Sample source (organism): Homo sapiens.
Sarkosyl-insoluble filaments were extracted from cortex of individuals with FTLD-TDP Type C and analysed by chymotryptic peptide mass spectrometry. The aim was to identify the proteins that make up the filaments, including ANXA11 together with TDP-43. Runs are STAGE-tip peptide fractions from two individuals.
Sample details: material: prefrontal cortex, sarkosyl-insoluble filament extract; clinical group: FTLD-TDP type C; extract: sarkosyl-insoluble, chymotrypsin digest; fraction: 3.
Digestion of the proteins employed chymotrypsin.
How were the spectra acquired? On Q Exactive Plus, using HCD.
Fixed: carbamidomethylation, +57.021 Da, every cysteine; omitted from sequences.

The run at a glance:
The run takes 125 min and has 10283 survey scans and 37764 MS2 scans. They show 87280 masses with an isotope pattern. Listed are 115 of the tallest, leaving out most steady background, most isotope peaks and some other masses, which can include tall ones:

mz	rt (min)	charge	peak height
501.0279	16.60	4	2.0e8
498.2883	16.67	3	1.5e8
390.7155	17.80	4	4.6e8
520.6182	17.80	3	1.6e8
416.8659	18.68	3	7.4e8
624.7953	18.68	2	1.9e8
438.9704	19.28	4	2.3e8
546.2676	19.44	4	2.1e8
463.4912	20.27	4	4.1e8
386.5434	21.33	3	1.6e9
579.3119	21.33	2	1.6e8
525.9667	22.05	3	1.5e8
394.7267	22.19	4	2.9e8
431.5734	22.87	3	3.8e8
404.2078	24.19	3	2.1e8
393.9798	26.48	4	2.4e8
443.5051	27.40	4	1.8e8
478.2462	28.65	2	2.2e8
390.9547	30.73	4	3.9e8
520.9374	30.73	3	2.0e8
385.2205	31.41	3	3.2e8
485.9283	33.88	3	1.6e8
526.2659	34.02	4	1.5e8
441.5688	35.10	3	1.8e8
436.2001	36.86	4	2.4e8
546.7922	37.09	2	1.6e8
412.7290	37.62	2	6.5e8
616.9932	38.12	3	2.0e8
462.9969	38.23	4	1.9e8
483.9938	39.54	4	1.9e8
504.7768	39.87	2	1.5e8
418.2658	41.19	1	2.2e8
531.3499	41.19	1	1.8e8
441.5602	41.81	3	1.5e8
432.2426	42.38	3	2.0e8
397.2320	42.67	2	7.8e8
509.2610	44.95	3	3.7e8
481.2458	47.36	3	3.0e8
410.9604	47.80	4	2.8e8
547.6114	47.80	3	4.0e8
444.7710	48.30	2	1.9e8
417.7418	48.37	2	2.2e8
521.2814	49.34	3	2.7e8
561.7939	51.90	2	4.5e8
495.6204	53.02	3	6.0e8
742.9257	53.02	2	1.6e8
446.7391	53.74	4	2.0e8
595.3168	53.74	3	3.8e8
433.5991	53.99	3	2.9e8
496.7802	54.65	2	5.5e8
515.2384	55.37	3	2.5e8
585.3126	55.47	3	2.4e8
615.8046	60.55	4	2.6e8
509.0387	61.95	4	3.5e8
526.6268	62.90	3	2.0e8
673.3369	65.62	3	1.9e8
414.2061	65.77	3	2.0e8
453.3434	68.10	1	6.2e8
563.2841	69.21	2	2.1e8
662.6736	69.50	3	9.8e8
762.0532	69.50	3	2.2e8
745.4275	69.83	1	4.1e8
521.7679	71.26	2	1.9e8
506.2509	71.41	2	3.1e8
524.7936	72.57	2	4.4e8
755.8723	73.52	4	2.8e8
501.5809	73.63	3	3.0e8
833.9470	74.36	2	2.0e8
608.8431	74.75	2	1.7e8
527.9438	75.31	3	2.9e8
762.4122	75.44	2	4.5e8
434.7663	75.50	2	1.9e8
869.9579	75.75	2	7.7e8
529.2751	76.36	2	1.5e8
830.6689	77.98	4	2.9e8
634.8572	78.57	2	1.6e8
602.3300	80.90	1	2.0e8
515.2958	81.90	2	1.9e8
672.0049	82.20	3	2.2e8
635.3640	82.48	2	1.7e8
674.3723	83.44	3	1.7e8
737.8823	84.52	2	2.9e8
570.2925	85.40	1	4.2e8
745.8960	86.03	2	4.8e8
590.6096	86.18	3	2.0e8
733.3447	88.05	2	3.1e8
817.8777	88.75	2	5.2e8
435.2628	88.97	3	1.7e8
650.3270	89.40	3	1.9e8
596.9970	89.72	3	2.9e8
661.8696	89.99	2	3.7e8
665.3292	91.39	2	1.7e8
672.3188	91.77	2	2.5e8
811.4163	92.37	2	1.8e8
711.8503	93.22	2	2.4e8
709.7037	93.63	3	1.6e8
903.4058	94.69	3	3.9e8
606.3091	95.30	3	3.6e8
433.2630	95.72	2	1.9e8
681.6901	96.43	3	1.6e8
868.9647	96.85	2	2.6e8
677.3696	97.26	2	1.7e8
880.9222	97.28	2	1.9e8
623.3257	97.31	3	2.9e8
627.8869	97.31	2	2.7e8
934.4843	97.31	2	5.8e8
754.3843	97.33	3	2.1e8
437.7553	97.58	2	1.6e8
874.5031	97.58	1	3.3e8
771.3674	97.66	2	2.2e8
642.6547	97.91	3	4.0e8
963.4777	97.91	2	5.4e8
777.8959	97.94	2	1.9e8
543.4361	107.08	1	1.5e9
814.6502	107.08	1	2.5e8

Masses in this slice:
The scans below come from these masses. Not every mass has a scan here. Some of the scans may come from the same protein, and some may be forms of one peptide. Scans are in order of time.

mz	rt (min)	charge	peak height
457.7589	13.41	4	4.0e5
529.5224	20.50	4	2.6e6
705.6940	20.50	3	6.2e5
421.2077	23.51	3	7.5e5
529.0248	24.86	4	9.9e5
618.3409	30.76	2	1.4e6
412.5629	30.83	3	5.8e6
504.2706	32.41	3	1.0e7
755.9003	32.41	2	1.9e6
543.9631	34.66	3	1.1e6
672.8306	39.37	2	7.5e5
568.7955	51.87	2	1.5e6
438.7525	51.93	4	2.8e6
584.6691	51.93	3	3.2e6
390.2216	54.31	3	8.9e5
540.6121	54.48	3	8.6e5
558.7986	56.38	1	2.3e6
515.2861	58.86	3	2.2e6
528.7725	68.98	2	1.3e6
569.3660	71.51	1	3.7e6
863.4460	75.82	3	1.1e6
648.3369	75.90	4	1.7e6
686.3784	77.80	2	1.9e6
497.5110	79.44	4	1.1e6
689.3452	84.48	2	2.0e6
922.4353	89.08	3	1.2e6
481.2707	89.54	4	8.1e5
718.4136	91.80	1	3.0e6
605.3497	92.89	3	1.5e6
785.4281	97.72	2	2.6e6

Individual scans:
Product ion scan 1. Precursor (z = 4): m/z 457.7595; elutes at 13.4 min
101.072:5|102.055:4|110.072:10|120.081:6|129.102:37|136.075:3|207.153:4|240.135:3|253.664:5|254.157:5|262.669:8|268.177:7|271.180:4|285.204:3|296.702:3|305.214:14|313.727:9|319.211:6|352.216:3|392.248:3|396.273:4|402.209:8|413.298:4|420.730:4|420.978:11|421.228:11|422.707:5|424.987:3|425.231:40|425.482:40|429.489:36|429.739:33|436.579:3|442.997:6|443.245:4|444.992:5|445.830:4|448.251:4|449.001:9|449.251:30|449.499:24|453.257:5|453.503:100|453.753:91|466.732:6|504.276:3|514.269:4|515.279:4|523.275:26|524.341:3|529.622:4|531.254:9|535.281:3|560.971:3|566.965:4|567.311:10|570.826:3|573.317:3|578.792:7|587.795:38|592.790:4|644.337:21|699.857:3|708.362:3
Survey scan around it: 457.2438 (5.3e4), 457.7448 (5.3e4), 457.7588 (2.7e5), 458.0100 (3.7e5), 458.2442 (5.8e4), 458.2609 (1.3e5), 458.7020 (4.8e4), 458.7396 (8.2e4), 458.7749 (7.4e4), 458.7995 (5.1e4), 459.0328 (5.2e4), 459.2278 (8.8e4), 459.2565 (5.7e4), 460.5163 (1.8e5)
Shortlist:
- KRKQLEEQRQSERL (confidence 0.99)
Peak assignments: precursor-NH3++++ = 453.503 | precursor-NH3++++ 13C = 453.753 | y9++ = 587.795 | y8++ = 523.275 | y10++ = 644.337 | y13+++ = 567.311 | b4-NH3++ = 262.669 | y9-H2O++ = 578.792 | b2-NH3 = 268.177 | b5-NH3++ = 319.211 | precursor-H2O++++ = 453.257 | imm Q = 101.072 | b12+++ = 514.269 | b3-NH3 = 396.273 | b4++ = 271.180 | imm E = 102.055 | b3 = 413.298 | y12+++ = 515.279 | b7-NH3++ = 448.251 | b3++ = 207.153 | b2 = 285.204 | y4 = 504.276 | y11++ = 708.362 | y11-NH3++ = 699.857 | b6++ = 392.248

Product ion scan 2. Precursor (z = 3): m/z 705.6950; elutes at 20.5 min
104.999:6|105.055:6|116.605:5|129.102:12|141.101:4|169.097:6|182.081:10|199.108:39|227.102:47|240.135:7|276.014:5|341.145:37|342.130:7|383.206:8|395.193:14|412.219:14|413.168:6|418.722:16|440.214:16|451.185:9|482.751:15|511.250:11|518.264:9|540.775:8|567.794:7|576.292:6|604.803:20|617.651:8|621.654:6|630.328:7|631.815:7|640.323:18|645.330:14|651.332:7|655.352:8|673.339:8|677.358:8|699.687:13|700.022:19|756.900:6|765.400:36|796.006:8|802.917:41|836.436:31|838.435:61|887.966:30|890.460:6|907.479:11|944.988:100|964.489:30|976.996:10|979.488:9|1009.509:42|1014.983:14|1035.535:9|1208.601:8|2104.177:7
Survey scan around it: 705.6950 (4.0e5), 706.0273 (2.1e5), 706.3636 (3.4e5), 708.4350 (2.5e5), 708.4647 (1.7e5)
Shortlist:
- PENVAPRSGATAGAAGGRGKGAY (confidence 0.99)
Peak assignments: y21++ = 944.988 | y19++ = 838.435 | b2 = 227.102 | y22++ = 1009.509 | y18++ = 802.917 | a2 = 199.108 | b3 = 341.145 | y8 = 765.400 | y9 = 836.436 | y11 = 964.489 | y20++ = 887.966 | b13++ = 604.803 | precursor-NH3+++ = 700.022 | b14++ = 640.323 | y9++ = 418.722 | b4 = 440.214 | y11++ = 482.751 | a4 = 412.219 | precursor-H2O+++ = 699.687 | y10 = 907.479 | b5 = 511.250 | y1 = 182.081 | b10 = 979.488 | y12 = 1035.535 | y12++ = 518.264 | y22+++ = 673.339 | b11++ = 540.775 | b13 = 1208.601 | y8++ = 383.206 | y21+++ = 630.328 | b14-NH3++ = 631.815 | b12++ = 576.292 | int AP = 169.097 | int AP-CO = 141.101

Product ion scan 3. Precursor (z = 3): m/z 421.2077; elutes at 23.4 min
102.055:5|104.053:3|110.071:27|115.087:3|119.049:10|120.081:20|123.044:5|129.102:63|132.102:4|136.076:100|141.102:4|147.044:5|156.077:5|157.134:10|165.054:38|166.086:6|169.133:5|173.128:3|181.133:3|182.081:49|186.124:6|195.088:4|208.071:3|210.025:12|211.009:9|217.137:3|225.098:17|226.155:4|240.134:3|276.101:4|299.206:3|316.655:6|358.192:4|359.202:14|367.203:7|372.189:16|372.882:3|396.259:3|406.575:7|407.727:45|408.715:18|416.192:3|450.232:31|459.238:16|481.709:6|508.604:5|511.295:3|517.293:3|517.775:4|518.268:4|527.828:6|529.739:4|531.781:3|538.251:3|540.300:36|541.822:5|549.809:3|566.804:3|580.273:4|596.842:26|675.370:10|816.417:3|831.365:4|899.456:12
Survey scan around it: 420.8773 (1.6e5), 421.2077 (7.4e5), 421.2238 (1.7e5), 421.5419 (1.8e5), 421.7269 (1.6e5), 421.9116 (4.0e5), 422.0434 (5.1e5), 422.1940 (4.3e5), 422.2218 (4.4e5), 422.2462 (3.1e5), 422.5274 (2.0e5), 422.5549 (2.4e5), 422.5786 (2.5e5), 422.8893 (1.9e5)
Shortlist:
- SHHRNIATYY (confidence 0.95)
Peak assignments: imm Y = 136.076 | y1 = 182.081 | b8-H2O++ = 450.232 | imm H = 110.071 | b7++ = 408.715 | b2 = 225.098 | b8++ = 459.238 | b8-H2O = 899.456 | b5++ = 316.655 | b7 = 816.417

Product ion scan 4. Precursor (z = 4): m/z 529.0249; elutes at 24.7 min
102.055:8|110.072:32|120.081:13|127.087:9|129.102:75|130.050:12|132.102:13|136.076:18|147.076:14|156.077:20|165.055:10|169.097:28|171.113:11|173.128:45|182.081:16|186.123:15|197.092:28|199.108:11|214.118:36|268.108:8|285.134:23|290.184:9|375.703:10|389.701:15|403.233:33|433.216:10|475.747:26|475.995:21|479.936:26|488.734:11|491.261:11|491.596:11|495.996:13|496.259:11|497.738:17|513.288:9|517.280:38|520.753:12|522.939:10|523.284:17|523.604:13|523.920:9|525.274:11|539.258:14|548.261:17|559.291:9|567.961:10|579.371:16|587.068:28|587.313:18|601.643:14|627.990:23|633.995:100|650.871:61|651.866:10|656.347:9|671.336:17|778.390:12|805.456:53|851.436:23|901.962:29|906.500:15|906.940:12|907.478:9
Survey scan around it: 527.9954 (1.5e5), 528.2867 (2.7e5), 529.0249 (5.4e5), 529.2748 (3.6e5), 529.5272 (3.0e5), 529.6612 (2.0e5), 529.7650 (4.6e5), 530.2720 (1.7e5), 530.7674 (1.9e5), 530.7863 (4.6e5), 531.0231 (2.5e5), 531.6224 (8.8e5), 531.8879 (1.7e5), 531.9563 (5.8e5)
Shortlist:
- VNPTNTRAHSETPEIRKY (confidence 0.90)
Peak assignments: y16+++ = 633.995 | y6 = 805.456 | b2 = 214.118 | y6++ = 403.233 | imm H = 110.072 | y15++ = 901.962 | b2-NH3 = 197.092 | y16++++ = 475.747 | y14++ = 851.436 | y16++++ 13C = 475.995 | imm Y = 136.076 | y1 = 182.081 | y7 = 906.500 | a2 = 186.123 | y15+++ = 601.643 | y2-NH3++ = 147.076 | b9++ = 496.259 | y14+++ = 567.961 | y4++ = 290.184 | imm E = 102.055

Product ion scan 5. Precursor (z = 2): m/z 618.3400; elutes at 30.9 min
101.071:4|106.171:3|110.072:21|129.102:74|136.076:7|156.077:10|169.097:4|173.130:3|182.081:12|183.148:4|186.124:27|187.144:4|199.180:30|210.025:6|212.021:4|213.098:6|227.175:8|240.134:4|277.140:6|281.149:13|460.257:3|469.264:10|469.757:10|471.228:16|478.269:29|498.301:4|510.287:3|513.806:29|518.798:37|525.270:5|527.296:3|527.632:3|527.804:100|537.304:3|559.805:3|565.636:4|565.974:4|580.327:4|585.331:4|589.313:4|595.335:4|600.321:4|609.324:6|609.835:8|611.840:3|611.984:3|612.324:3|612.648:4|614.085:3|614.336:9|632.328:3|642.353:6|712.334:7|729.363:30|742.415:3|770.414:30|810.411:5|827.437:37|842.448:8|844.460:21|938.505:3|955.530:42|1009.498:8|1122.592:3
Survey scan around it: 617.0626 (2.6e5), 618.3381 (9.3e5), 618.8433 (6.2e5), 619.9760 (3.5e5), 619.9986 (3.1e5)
Shortlist:
- LLDRSGQGKVY (confidence 0.99)
Peak assignments: b10++ = 527.804 | b9 = 955.530 | b8 = 827.437 | b10-H2O++ = 518.798 | a2 = 199.180 | b7 = 770.414 | b9++ = 478.269 | int GK = 186.124 | y2 = 281.149 | y1 = 182.081 | b9-H2O++ = 469.264 | b9-NH3++ = 469.757 | b2 = 227.175 | y9 = 1009.498 | imm Y = 136.076 | b6 = 642.353 | b8-NH3 = 810.411 | b4 = 498.301 | imm Q = 101.071 | b5 = 585.331 | y10 = 1122.592 | b9-NH3 = 938.505 | a7 = 742.415

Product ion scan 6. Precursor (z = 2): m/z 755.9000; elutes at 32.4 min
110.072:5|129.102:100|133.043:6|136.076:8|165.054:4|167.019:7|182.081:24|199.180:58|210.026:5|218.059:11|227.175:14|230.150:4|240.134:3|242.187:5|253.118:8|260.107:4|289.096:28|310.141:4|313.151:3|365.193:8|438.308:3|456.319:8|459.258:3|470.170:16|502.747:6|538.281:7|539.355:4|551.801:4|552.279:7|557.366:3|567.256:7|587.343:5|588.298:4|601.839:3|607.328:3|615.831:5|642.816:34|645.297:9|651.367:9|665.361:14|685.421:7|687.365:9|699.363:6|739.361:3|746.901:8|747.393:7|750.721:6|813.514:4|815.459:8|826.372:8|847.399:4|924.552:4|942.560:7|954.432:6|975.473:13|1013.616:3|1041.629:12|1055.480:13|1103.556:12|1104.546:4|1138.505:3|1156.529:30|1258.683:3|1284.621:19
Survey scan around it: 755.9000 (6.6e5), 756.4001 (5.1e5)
Shortlist:
- LIKTTQKEVCGAY (confidence 0.99)
Peak assignments: a2 = 199.180 | y11++ = 642.816 | y10 = 1156.529 | int CGA = 289.096 | y1 = 182.081 | y11 = 1284.621 | y4 = 470.170 | b2 = 227.175 | b12++ = 665.361 | y9 = 1055.480 | b9 = 1041.629 | int CG = 218.059 | y7 = 826.372 | imm Y = 136.076 | b4 = 456.319 | y2 = 253.118 | precursor-H2O++ = 746.901 | b6 = 685.421 | precursor-NH3++ = 747.393 | b8 = 942.560 | imm C(cam) = 133.043 | y12++ = 699.363 | y8 = 954.432 | int IK = 242.187 | int KT = 230.150 | b7 = 813.514 | b5-H2O = 539.355 | int VC = 260.107 | b8-H2O = 924.552 | y3 = 310.141 | int KTTQ = 459.258 | b4-H2O = 438.308 | b5 = 557.366 | b11 = 1258.683

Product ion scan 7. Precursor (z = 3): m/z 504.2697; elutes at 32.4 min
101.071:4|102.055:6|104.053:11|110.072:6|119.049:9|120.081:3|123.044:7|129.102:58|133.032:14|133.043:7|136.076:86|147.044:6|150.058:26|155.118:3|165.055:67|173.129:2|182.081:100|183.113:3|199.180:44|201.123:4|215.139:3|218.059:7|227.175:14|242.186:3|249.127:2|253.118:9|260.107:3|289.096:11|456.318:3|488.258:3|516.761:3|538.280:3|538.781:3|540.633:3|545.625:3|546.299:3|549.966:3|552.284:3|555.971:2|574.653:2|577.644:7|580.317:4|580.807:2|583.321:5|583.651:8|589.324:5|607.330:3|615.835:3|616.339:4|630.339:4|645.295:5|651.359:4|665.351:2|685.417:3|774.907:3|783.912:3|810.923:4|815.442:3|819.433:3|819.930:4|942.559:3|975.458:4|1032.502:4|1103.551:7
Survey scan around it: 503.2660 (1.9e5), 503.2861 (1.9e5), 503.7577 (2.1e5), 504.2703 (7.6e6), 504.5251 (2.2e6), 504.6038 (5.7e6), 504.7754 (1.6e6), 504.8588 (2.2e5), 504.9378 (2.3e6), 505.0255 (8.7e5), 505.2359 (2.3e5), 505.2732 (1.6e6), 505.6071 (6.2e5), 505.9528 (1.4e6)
Same neutral mass as scan 6, at another charge and at about the same time. Recurring here: that scan's b2, b4, b6, b8, y1 and y2.
Shortlist:
- LIKTTQKEVCGAY (confidence 0.99)
Peak assignments: y1 = 182.081 | imm Y = 136.076 | a2 = 199.180 | b2 = 227.175 | int CGA = 289.096 | y2 = 253.118 | int CG = 218.059 | imm C(cam) = 133.043 | imm E = 102.055 | imm Q = 101.071 | b6 = 685.417 | int VC = 260.107 | b4 = 456.318 | b8 = 942.559 | int IK = 242.186

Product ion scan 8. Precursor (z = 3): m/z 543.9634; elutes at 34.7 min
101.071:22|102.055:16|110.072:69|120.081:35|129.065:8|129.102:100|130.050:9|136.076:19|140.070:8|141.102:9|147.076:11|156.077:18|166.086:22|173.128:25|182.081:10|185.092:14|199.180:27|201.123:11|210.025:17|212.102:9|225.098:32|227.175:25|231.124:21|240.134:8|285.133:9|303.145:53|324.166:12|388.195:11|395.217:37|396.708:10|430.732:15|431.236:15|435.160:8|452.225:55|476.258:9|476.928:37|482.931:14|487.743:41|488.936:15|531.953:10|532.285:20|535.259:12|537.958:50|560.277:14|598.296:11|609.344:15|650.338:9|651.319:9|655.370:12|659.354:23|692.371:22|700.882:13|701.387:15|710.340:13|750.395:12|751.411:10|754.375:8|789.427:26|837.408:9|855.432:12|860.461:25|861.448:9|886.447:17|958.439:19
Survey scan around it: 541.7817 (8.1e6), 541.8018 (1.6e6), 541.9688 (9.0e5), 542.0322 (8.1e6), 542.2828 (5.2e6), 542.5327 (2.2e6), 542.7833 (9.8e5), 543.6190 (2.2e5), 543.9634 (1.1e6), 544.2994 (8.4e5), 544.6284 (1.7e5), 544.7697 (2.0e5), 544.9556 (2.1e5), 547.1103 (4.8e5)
Shortlist:
- QTTQRVGTVVEKHF (confidence 0.99)
Peak assignments: imm H = 110.072 | y2 = 303.145 | precursor-H2O+++ = 537.958 | imm F = 120.081 | y5 = 659.354 | y12-NH3++ = 692.371 | y1 = 166.086 | a1 = 101.071 | imm E = 102.055 | y3 = 431.236 | y12++ 13C = 701.387 | y4 = 560.277 | y12++ = 700.882 | b8-NH3 = 855.432 | b12-H2O++ = 655.370 | b5-NH3 = 598.296 | y13++ = 751.411 | y2-H2O = 285.133 | b2-H2O = 212.102 | b7-NH3 = 754.375

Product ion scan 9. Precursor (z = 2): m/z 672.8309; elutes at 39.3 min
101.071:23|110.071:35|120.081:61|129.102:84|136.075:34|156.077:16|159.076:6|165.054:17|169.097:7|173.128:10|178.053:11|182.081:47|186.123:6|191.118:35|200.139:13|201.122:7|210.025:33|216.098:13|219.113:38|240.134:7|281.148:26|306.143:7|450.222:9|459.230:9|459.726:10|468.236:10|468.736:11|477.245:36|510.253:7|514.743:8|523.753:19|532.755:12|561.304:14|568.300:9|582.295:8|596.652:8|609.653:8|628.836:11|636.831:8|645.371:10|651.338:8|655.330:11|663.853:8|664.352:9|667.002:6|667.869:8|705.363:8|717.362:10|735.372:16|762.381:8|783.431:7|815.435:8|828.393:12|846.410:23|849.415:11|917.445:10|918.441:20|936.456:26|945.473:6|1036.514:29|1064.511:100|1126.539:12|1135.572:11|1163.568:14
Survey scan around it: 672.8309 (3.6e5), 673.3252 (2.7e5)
Shortlist:
- FASVRSGGSSQVY (confidence 0.99)
Peak assignments: b11 = 1064.511 | imm F = 120.081 | y1 = 182.081 | b2 = 219.113 | a2 = 191.118 | imm Y = 136.075 | a11 = 1036.514 | b10 = 936.456 | y2 = 281.148 | imm Q = 101.071 | b10-H2O = 918.441 | b11-H2O++ = 523.753 | b12 = 1163.568 | b5 = 561.304 | int SQ = 216.098 | b11++ = 532.755 | y11 = 1126.539 | b9 = 849.415 | a12 = 1135.572 | b10++ = 468.736 | b10-H2O++ = 459.726 | b7 = 705.363 | b12++ = 582.295 | b8 = 762.381 | b3 = 306.143 | int AS = 159.076

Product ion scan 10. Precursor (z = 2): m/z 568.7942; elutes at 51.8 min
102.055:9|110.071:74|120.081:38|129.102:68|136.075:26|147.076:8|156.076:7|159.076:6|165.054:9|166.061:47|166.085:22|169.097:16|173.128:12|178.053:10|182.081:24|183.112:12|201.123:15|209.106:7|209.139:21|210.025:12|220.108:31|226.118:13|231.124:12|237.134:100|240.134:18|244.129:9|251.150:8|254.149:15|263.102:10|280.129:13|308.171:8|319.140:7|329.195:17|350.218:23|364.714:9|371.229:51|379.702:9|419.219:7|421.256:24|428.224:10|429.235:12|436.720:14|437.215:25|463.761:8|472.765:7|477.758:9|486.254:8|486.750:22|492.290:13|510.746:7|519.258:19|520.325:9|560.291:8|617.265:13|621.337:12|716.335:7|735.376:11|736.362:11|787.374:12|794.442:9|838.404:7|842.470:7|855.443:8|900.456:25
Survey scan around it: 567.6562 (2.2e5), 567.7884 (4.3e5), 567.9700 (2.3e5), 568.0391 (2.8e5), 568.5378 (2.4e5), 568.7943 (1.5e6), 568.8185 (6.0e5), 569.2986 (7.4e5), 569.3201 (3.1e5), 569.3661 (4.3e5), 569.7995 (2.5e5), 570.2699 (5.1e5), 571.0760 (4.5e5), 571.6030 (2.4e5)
Shortlist:
- VHLAVHAENF (confidence 0.99)
Peak assignments: b2 = 237.134 | imm H = 110.071 | imm F = 120.081 | y8 = 900.456 | int VHAE = 437.215 | b4 = 421.256 | b3 = 350.218 | y1 = 166.085 | a2 = 209.139 | y9++ = 519.258 | b6++ = 329.195 | y2 = 280.129 | y5 = 617.265 | y7 = 787.374 | b8++ = 429.235 | y2-NH3 = 263.102 | b7++ = 364.714 | b5 = 520.325 | imm E = 102.055 | int HL = 251.150 | b9++ = 486.254 | int AVH = 308.171 | y9-NH3++ = 510.746 | y6 = 716.335

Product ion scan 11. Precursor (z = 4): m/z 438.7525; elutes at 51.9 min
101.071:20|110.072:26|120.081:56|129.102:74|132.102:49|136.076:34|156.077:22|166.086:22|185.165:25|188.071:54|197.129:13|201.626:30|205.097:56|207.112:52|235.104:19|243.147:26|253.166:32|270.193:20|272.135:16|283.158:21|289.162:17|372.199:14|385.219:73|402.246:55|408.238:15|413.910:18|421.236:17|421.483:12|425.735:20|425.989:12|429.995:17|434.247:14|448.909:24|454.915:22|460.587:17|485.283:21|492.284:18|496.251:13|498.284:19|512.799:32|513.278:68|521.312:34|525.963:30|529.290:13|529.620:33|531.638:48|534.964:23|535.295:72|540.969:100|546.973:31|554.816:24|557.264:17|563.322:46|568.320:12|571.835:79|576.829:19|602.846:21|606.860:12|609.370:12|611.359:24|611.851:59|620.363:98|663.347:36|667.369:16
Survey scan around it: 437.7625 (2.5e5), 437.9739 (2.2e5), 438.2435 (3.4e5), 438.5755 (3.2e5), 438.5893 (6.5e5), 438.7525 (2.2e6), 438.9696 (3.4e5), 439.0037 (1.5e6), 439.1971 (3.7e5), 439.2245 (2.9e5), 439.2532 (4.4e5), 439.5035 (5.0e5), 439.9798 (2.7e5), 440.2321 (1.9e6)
Shortlist:
- IRDQPTERQVRIQL (confidence 0.99)
Peak assignments: b13+++ = 540.969 | y10++ = 620.363 | y9++ = 571.835 | b3 = 385.219 | b4 = 513.278 | y10-NH3++ = 611.851 | y1 = 132.102 | y9-NH3++ = 563.322 | y8++ = 521.312 | y8-NH3++ = 512.799 | b2-NH3 = 253.166 | y13+++ = 546.973 | y10-H2O++ = 611.359 | a4 = 485.283 | b2 = 270.193 | imm Q = 101.071 | b12+++ = 498.284 | y10+++ = 413.910 | b11+++ = 460.587 | int RD = 272.135 | precursor-H2O++++ = 434.247 | b4-NH3 = 496.251

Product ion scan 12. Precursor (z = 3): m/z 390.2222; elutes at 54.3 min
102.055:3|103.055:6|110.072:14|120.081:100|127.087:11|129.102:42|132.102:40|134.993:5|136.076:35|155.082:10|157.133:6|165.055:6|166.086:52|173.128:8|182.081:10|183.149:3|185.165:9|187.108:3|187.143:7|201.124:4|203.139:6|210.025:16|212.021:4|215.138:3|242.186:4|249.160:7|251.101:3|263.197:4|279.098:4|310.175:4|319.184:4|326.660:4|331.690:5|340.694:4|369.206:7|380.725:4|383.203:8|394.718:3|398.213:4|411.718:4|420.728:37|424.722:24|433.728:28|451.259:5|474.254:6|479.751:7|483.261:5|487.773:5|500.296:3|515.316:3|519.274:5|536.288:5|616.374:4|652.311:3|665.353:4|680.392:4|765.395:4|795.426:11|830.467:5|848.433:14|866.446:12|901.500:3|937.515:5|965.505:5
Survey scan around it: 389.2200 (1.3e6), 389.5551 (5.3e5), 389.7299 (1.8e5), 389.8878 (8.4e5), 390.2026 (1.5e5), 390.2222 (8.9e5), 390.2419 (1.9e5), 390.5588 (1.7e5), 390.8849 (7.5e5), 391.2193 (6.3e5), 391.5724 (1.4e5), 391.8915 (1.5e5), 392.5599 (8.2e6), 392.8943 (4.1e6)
Shortlist:
- ADHARTITVAL selected as M+1 (confidence 0.99)
Peak assignments: y1 = 132.102 | b8++ = 433.728 | b8-H2O++ = 424.722 | imm H = 110.072 | b8-H2O = 848.433 | b8 = 866.446 | b7++ = 383.203 | y2 = 203.139 | b9-H2O++ = 474.254 | b9++ = 483.261 | a9 = 937.515 | b9 = 965.505 | b6++ = 326.660 | b7 = 765.395 | b6 = 652.311

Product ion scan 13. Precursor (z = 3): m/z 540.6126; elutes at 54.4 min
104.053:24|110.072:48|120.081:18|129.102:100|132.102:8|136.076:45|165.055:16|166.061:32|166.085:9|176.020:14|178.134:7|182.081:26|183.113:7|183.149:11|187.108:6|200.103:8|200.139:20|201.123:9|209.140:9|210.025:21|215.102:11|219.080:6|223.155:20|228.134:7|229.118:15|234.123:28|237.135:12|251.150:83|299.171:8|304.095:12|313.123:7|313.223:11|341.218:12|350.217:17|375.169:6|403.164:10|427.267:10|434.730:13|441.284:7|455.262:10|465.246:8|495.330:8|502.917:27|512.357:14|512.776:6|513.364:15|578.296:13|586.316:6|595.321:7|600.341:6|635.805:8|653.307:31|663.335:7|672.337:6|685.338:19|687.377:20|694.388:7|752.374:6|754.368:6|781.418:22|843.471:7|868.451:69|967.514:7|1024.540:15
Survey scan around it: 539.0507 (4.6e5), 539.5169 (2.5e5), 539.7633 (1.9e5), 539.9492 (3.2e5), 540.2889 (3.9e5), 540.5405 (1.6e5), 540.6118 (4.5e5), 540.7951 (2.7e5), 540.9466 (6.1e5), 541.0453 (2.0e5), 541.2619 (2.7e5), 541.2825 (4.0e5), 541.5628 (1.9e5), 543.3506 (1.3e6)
Shortlist:
- LHVDMGVSSVREKY (confidence 0.99)
Peak assignments: b2 = 251.150 | y7 = 868.451 | imm H = 110.072 | imm Y = 136.076 | b6 = 653.307 | y13+++ = 502.917 | y1 = 182.081 | imm M = 104.053 | y6 = 781.418 | a2 = 223.155 | y12++ = 685.338 | b3 = 350.217 | y9 = 1024.540 | y7++ = 434.730 | y10++ = 578.296 | int HV = 237.135 | int DMG = 304.095 | int VD = 215.102 | int VDMG = 403.164 | int HV-CO = 209.140 | y11++ = 635.805 | b4 = 465.246 | y5 = 694.388 | y8 = 967.514 | y4 = 595.321 | b7 = 752.374 | int VS = 187.108 | y9++ = 512.776 | int MGVS = 375.169

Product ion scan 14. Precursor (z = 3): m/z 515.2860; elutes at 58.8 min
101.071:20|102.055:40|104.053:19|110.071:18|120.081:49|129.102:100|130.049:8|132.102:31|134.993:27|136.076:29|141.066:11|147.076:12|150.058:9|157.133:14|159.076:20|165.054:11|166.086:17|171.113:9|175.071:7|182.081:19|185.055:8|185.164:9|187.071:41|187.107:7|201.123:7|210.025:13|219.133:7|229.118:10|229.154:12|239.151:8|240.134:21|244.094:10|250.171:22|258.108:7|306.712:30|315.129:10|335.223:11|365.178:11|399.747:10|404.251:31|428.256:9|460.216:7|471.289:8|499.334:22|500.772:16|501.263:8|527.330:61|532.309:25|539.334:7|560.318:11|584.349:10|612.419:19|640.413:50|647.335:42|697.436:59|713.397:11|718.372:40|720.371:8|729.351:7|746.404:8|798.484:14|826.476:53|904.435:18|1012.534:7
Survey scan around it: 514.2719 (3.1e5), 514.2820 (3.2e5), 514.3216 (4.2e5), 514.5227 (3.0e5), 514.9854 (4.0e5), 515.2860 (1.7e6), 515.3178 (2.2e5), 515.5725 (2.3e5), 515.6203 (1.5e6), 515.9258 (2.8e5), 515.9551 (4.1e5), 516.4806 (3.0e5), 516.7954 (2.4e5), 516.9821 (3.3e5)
Shortlist:
- ALRSVLGEADQKGSL (confidence 0.99)
Peak assignments: b5 = 527.330 | b7 = 697.436 | b8 = 826.476 | b6 = 640.413 | y6 = 647.335 | y7 = 718.372 | imm E = 102.055 | y1 = 132.102 | y4 = 404.251 | y5 = 532.309 | a5 = 499.334 | imm Q = 101.071 | a6 = 612.419 | y9 = 904.435 | a2 = 157.133 | a8 = 798.484 | int ADQ = 315.129 | b4 = 428.256 | int GEA = 258.108 | b10 = 1012.534 | y2 = 219.133 | y2-H2O = 201.123

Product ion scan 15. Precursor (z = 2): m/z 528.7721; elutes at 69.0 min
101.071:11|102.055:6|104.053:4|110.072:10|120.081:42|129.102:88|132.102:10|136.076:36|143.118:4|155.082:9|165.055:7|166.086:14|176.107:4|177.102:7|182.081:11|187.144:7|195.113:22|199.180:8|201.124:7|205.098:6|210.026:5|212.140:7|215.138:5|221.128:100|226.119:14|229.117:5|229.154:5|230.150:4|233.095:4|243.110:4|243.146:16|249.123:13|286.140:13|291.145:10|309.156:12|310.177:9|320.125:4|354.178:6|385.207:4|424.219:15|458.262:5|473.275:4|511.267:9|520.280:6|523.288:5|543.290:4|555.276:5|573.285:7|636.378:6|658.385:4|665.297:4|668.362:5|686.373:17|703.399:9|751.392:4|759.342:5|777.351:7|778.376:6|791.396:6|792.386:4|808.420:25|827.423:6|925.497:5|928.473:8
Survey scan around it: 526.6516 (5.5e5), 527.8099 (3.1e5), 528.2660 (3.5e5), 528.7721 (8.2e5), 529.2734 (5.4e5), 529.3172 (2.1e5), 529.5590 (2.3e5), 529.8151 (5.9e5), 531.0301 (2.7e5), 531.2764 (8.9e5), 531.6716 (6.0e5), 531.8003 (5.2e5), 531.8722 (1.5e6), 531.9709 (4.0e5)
Shortlist:
- TFGDLVNKY (confidence 0.99)
Peak assignments: a2 = 221.128 | imm F = 120.081 | imm Y = 136.076 | y7 = 808.420 | y3 = 424.219 | int GDL = 286.140 | b2 = 249.123 | y1 = 182.081 | y2 = 310.177 | y5 = 636.378 | y7-NH3 = 791.396 | y4 = 523.288 | int FGD = 320.125 | int GDLV = 385.207 | y6 = 751.392

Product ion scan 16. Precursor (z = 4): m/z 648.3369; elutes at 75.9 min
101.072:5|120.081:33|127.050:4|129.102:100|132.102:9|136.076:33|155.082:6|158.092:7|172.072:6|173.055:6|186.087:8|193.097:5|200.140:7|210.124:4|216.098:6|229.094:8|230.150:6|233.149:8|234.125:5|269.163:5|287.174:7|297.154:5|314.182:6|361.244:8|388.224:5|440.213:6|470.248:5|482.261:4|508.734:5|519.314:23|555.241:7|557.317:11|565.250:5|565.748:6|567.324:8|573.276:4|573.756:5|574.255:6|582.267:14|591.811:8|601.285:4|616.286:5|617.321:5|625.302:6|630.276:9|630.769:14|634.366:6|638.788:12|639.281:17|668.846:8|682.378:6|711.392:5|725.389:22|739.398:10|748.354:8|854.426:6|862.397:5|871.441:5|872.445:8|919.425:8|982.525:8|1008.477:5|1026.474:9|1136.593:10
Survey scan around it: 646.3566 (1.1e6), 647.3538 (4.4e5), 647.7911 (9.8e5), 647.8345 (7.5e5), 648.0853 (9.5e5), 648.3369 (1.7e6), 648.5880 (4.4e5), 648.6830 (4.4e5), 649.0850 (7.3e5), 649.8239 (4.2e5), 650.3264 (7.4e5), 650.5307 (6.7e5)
Shortlist:
- NAKPGVIDSKGDIPGLGDDGYGTKTL selected as M+2 (confidence 0.99)
Peak assignments: imm Y = 136.076 | y5 = 519.314 | b15++ = 725.389 | y7 = 739.398 | y10 = 1026.474 | y1 = 132.102 | b2 = 186.087 | b12++ = 591.811 | b6 = 567.324 | y2 = 233.149 | y3 = 361.244 | a2 = 158.092 | int PGLGDD = 555.241 | int GTK = 287.174 | int PGLGD = 440.213 | y6 = 682.378 | b3 = 314.182 | y8 = 854.426 | b3-NH3 = 297.154 | int GTK-H2O = 269.163 | b19+++ = 617.321 | int PGVID = 482.261

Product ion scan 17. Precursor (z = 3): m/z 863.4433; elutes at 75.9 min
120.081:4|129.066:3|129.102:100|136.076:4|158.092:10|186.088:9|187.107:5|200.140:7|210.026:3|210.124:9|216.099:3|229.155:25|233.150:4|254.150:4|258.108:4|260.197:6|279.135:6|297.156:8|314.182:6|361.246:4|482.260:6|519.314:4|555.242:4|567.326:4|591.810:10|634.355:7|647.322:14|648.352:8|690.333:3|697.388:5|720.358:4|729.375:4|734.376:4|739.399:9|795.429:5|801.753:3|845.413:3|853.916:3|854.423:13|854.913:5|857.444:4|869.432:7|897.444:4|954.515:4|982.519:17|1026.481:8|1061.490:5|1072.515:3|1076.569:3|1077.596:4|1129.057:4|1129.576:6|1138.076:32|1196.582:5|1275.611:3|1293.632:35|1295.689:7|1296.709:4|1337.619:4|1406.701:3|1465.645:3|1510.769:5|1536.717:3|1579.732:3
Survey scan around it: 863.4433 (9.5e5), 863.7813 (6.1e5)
Shortlist:
- NAKPGVIDSKGDIPGLGDDGYGTKTL (confidence 0.99)
Peak assignments: y13 = 1293.632 | y23++ = 1138.076 | y13++ = 647.322 | y8 = 854.423 | a2 = 158.092 | b12++ = 591.810 | b2 = 186.088 | y7 = 739.399 | b3-NH3 = 297.156 | b13++ = 648.352 | y10 = 1026.481 | b13 = 1295.689 | int AK = 200.140 | b3 = 314.182 | int PGVID = 482.260 | y23-NH3++ = 1129.576 | y12 = 1196.582 | b8 = 795.429 | y2 = 233.150 | y18++ = 897.444 | int PGLGDD = 555.242 | y3 = 361.246 | int PGV = 254.150 | imm Y = 136.076 | y23-H2O++ = 1129.057 | precursor-H2O+++ = 857.444 | b6 = 567.326 | y5 = 519.314 | y24+++ = 801.753 | y14 = 1406.701 | y17-NH3++ = 845.413 | y13-H2O = 1275.611

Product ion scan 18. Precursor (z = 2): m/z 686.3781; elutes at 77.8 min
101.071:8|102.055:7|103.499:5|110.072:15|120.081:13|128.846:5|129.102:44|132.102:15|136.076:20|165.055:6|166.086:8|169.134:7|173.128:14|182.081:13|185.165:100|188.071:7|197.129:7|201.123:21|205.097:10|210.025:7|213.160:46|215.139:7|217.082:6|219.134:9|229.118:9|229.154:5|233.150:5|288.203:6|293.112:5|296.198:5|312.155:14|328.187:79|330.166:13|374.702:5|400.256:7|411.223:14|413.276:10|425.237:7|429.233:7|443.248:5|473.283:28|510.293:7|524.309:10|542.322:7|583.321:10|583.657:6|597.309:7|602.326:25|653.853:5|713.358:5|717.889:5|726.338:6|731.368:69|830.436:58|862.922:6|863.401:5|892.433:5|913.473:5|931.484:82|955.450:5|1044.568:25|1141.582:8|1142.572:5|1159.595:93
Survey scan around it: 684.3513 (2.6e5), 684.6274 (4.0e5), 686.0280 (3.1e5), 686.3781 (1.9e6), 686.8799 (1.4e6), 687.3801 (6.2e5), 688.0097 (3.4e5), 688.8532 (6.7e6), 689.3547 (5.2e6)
Shortlist:
- LVDLTVEEGQRL (confidence 0.99)
Peak assignments: a2 = 185.165 | y10 = 1159.595 | y8 = 931.484 | b3 = 328.187 | y6 = 731.368 | y7 = 830.436 | b2 = 213.160 | y4 = 473.283 | y5 = 602.326 | y9 = 1044.568 | int TV = 201.123 | y1 = 132.102 | int TV-CO = 173.128 | int DLT-H2O = 312.155 | int DLT = 330.166 | b5-H2O = 524.309 | int DL = 229.118 | imm Q = 101.071 | y10-H2O = 1141.582 | b5 = 542.322 | imm E = 102.055 | int LT = 215.139 | int LT-H2O = 197.129 | int VDLT = 429.233 | y2 = 288.203 | y8-H2O = 913.473 | int LTVE = 443.248 | y10-NH3 = 1142.572 | y6-H2O = 713.358

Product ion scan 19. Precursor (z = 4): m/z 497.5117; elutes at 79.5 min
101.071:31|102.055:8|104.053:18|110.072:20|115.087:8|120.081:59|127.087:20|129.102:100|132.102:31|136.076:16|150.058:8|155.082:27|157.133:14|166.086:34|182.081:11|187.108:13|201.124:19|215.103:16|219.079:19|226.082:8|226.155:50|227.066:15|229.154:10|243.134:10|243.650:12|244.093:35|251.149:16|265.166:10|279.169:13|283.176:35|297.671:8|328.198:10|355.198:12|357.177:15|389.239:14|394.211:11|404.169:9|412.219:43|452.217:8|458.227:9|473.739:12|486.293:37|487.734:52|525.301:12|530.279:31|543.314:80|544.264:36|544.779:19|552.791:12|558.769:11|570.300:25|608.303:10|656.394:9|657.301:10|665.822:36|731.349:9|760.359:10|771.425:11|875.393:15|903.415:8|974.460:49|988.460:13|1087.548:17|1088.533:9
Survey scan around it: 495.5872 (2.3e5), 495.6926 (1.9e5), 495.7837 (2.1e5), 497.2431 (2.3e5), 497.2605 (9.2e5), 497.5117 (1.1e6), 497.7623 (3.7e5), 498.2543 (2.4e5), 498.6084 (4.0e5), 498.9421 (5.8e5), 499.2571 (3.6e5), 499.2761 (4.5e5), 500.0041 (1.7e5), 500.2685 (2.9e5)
Shortlist:
- VDKDKMDAAIQDLGPKEL selected as M+1 (confidence 0.99)
Peak assignments: y5 = 543.314 | b9++ = 487.734 | b9 = 974.460 | int GPKE = 412.219 | y4 = 486.293 | b12++ = 665.822 | int GPK = 283.176 | y1 = 132.102 | imm Q = 101.071 | imm M = 104.053 | b10 = 1087.548 | b2 = 215.103 | int IQD = 357.177 | y3 = 389.239 | a2 = 187.108 | y5-H2O = 525.301 | int PKE = 355.198 | y4++ = 243.650 | y7 = 771.425 | y2-H2O = 243.134 | b12-NH3++ = 657.301 | b11++ = 608.303 | y6 = 656.394 | b4 = 458.227 | imm E = 102.055 | b8++ = 452.217

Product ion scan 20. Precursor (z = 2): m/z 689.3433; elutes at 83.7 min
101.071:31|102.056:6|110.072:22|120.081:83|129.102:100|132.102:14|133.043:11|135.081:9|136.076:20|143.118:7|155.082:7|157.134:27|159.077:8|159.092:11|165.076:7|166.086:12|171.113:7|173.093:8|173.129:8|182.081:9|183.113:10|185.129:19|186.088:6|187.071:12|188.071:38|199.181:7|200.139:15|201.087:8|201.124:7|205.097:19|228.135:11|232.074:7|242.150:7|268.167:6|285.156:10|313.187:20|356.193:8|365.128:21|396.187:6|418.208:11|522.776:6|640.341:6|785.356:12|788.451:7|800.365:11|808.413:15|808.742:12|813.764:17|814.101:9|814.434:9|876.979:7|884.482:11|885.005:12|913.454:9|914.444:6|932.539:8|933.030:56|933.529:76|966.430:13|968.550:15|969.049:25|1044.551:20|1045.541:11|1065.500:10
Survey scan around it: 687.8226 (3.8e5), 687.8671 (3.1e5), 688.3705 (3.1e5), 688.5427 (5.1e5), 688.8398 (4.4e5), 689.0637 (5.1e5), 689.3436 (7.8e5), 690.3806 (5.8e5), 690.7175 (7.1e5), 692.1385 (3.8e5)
Shortlist:
- ALQVNDAFTHVY (confidence 0.90)
Peak assignments: imm F = 120.081 | imm Q = 101.071 | a2 = 157.134 | imm H = 110.072 | imm Y = 136.076 | b3 = 313.187 | b2 = 185.129 | y8 = 966.430 | y3 = 418.208 | y9 = 1065.500 | y1 = 182.081

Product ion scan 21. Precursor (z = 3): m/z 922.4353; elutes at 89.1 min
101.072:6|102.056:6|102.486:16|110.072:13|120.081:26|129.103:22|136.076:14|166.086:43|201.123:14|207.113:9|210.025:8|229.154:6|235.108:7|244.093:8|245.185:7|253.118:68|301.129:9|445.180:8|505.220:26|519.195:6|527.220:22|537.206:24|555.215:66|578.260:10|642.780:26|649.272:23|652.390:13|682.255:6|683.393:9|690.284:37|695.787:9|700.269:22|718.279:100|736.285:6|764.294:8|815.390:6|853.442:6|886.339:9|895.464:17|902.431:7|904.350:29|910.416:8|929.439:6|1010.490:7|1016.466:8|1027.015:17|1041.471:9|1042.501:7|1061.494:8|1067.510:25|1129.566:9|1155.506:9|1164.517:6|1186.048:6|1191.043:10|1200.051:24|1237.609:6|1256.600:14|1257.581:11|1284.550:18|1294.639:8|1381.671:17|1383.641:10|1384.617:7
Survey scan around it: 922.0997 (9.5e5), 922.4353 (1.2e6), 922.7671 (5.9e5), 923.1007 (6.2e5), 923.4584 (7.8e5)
Shortlist:
- TSLEVHNEMNEVSGGIGDTRNSAISF selected as M+1 (confidence 0.99)
Peak assignments: y2 = 253.118 | y1 = 166.086 | imm F = 120.081 | b11++ = 642.780 | y10 = 1067.510 | b23++ = 1200.051 | b11 = 1284.550 | y14 = 1381.671 | y8 = 895.464 | b24++ = 1256.600 | imm H = 110.072 | b23-H2O++ = 1191.043 | b10++ = 578.260 | b9 = 1041.471 | b10 = 1155.506 | b8 = 910.416 | y13 = 1294.639 | y9 = 1010.490 | y2-H2O = 235.108 | y12 = 1237.609 | imm E = 102.056 | b22++ = 1164.517

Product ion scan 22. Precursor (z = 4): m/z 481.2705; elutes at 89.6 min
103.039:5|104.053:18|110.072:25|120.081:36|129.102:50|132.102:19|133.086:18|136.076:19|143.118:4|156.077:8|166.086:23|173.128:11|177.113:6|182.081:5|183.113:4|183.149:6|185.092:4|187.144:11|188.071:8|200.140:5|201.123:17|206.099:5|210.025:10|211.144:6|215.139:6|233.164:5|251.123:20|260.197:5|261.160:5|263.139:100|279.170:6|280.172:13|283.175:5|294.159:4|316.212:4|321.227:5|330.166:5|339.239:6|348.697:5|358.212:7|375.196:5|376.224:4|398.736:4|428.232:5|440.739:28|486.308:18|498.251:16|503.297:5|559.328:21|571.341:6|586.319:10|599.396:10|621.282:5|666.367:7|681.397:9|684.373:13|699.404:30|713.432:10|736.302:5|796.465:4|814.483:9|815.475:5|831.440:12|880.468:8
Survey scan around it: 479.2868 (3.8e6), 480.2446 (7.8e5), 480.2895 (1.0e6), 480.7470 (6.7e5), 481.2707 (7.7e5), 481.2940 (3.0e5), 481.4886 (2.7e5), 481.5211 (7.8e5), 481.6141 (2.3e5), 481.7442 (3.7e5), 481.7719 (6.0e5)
Shortlist:
- KPIFLNTIDPSHPMAKL (confidence 0.99)
Peak assignments: imm F = 120.081 | y8++ = 440.739 | imm H = 110.072 | y5 = 559.328 | y1 = 132.102 | b4 = 486.308 | imm M = 104.053 | y9++ = 498.251 | b5 = 599.396 | b6 = 713.432 | b7 = 814.483 | y8 = 880.468 | int PIF = 358.212 | b3 = 339.239 | int PMAK = 428.232 | y2 = 260.197 | int TID = 330.166 | y6++ = 348.697 | int PSHPMA = 621.282 | b3-H2O = 321.227 | y8+++ = 294.159 | b7-H2O++ = 398.736 | b7-H2O = 796.465

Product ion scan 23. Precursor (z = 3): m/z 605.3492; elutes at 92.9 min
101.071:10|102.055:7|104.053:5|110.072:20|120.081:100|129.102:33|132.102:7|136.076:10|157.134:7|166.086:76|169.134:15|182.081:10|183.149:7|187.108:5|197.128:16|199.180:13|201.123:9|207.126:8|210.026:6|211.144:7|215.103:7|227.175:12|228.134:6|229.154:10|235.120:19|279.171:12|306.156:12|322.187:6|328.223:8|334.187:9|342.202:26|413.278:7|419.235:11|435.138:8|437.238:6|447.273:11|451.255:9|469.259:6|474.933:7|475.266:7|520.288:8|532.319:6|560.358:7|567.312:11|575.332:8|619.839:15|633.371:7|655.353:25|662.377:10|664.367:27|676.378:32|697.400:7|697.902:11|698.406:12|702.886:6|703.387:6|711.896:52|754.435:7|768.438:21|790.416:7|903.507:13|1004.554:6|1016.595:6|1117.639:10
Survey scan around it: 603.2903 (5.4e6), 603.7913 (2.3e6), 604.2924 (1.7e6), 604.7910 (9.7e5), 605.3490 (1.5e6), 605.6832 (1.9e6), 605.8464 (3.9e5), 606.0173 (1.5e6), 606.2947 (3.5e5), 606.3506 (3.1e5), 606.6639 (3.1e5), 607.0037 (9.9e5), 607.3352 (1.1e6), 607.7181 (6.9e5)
Shortlist:
- PVHIQSQITPHAIIFL (confidence 0.80)
- IPVHIQSQITPHAIIF (confidence 0.10)
Peak assignments for the first candidate: imm F = 120.081 | b13++ = 711.896 | b12++ = 655.353 | b14++ = 768.438 | imm H = 110.072 | b2 = 197.128 | b11++ = 619.839 | a2 = 169.134 | b8 = 903.507 | y2 = 279.171 | int PHA = 306.156 | b4 = 447.273 | imm Q = 101.071 | b3 = 334.187 | b5 = 575.332 | y1 = 132.102 | b7 = 790.416 | b13-NH3++ = 703.387 | b13-H2O++ = 702.886 | int HAI = 322.187 | b9 = 1004.554

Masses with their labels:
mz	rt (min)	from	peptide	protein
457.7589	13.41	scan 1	KRKQLEEQRQSERL	MINK1
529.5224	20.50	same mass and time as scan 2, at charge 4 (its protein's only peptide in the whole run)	PENVAPRSGATAGAAGGRGKGAY	CCT4 (rests on one peptide)
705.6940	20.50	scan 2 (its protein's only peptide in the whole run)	PENVAPRSGATAGAAGGRGKGAY	CCT4 (rests on one peptide)
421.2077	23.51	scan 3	SHHRNIATYY	MINK1 (or a close relative)
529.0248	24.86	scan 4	VNPTNTRAHSETPEIRKY	MINK1
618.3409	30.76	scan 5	LLDRSGQGKVY	MINK1 (or a close relative)
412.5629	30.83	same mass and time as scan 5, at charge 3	LLDRSGQGKVY	MINK1 (or a close relative)
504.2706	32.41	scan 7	LIKTTQKEVCGAY	TBC1D24
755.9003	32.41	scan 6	LIKTTQKEVCGAY	TBC1D24
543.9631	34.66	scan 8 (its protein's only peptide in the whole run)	QTTQRVGTVVEKHF	FHIT (rests on one peptide)
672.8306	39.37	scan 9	FASVRSGGSSQVY	MINK1 (or a close relative)
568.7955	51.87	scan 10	VHLAVHAENF	TBC1D24
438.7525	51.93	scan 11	IRDQPTERQVRIQL	MINK1
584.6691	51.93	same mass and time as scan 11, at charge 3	IRDQPTERQVRIQL	MINK1
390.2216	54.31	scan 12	ADHARTITVAL selected as M+1	AARS1
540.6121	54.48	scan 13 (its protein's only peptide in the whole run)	LHVDMGVSSVREKY	PTK2 (rests on one peptide)
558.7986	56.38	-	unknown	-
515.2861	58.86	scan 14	ALRSVLGEADQKGSL	AARS1
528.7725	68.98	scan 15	TFGDLVNKY	TBC1D24
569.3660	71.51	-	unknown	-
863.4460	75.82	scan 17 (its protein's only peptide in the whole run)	NAKPGVIDSKGDIPGLGDDGYGTKTL	DLG2 (or a close relative) (rests on one peptide)
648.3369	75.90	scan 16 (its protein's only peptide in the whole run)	NAKPGVIDSKGDIPGLGDDGYGTKTL selected as M+2	DLG2 (or a close relative) (rests on one peptide)
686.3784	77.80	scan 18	LVDLTVEEGQRL	MINK1 (or a close relative)
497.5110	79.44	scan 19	VDKDKMDAAIQDLGPKEL selected as M+1	TBC1D24
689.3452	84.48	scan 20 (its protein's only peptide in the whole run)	ALQVNDAFTHVY	WDR48 (rests on one peptide)
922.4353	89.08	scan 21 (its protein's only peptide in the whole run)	TSLEVHNEMNEVSGGIGDTRNSAISF selected as M+1	GABRB3 (rests on one peptide)
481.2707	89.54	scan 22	KPIFLNTIDPSHPMAKL	AARS1
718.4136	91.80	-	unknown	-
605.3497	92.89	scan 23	PVHIQSQITPHAIIFL (uncertain)	-
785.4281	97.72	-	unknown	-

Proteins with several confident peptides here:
- Scans 1, 3, 4, 5, 9, 11 and 18: 7 peptides of Misshapen-like kinase 1 (MINK1, Q8N4C8). These scans cover residues 77-86, 289-302, 452-465, 997-1014, 1042-1052, 1166-1177 and 1308-1320 of its 1332 residues. 4 of the peptides could also come from a close relative.
- Scans 6, 7, 10, 15 and 19: 4 peptides of TBC1 domain family member 24 (TBC1D24, Q9ULP9). These scans cover residues 10-27, 182-190, 331-340 and 395-407 of its 559 residues.
- Scans 12, 14 and 22: 3 peptides of Alanine--tRNA ligase, cytoplasmic (AARS1, P49588). These scans cover residues 50-66, 299-309 and 614-628 of its 968 residues.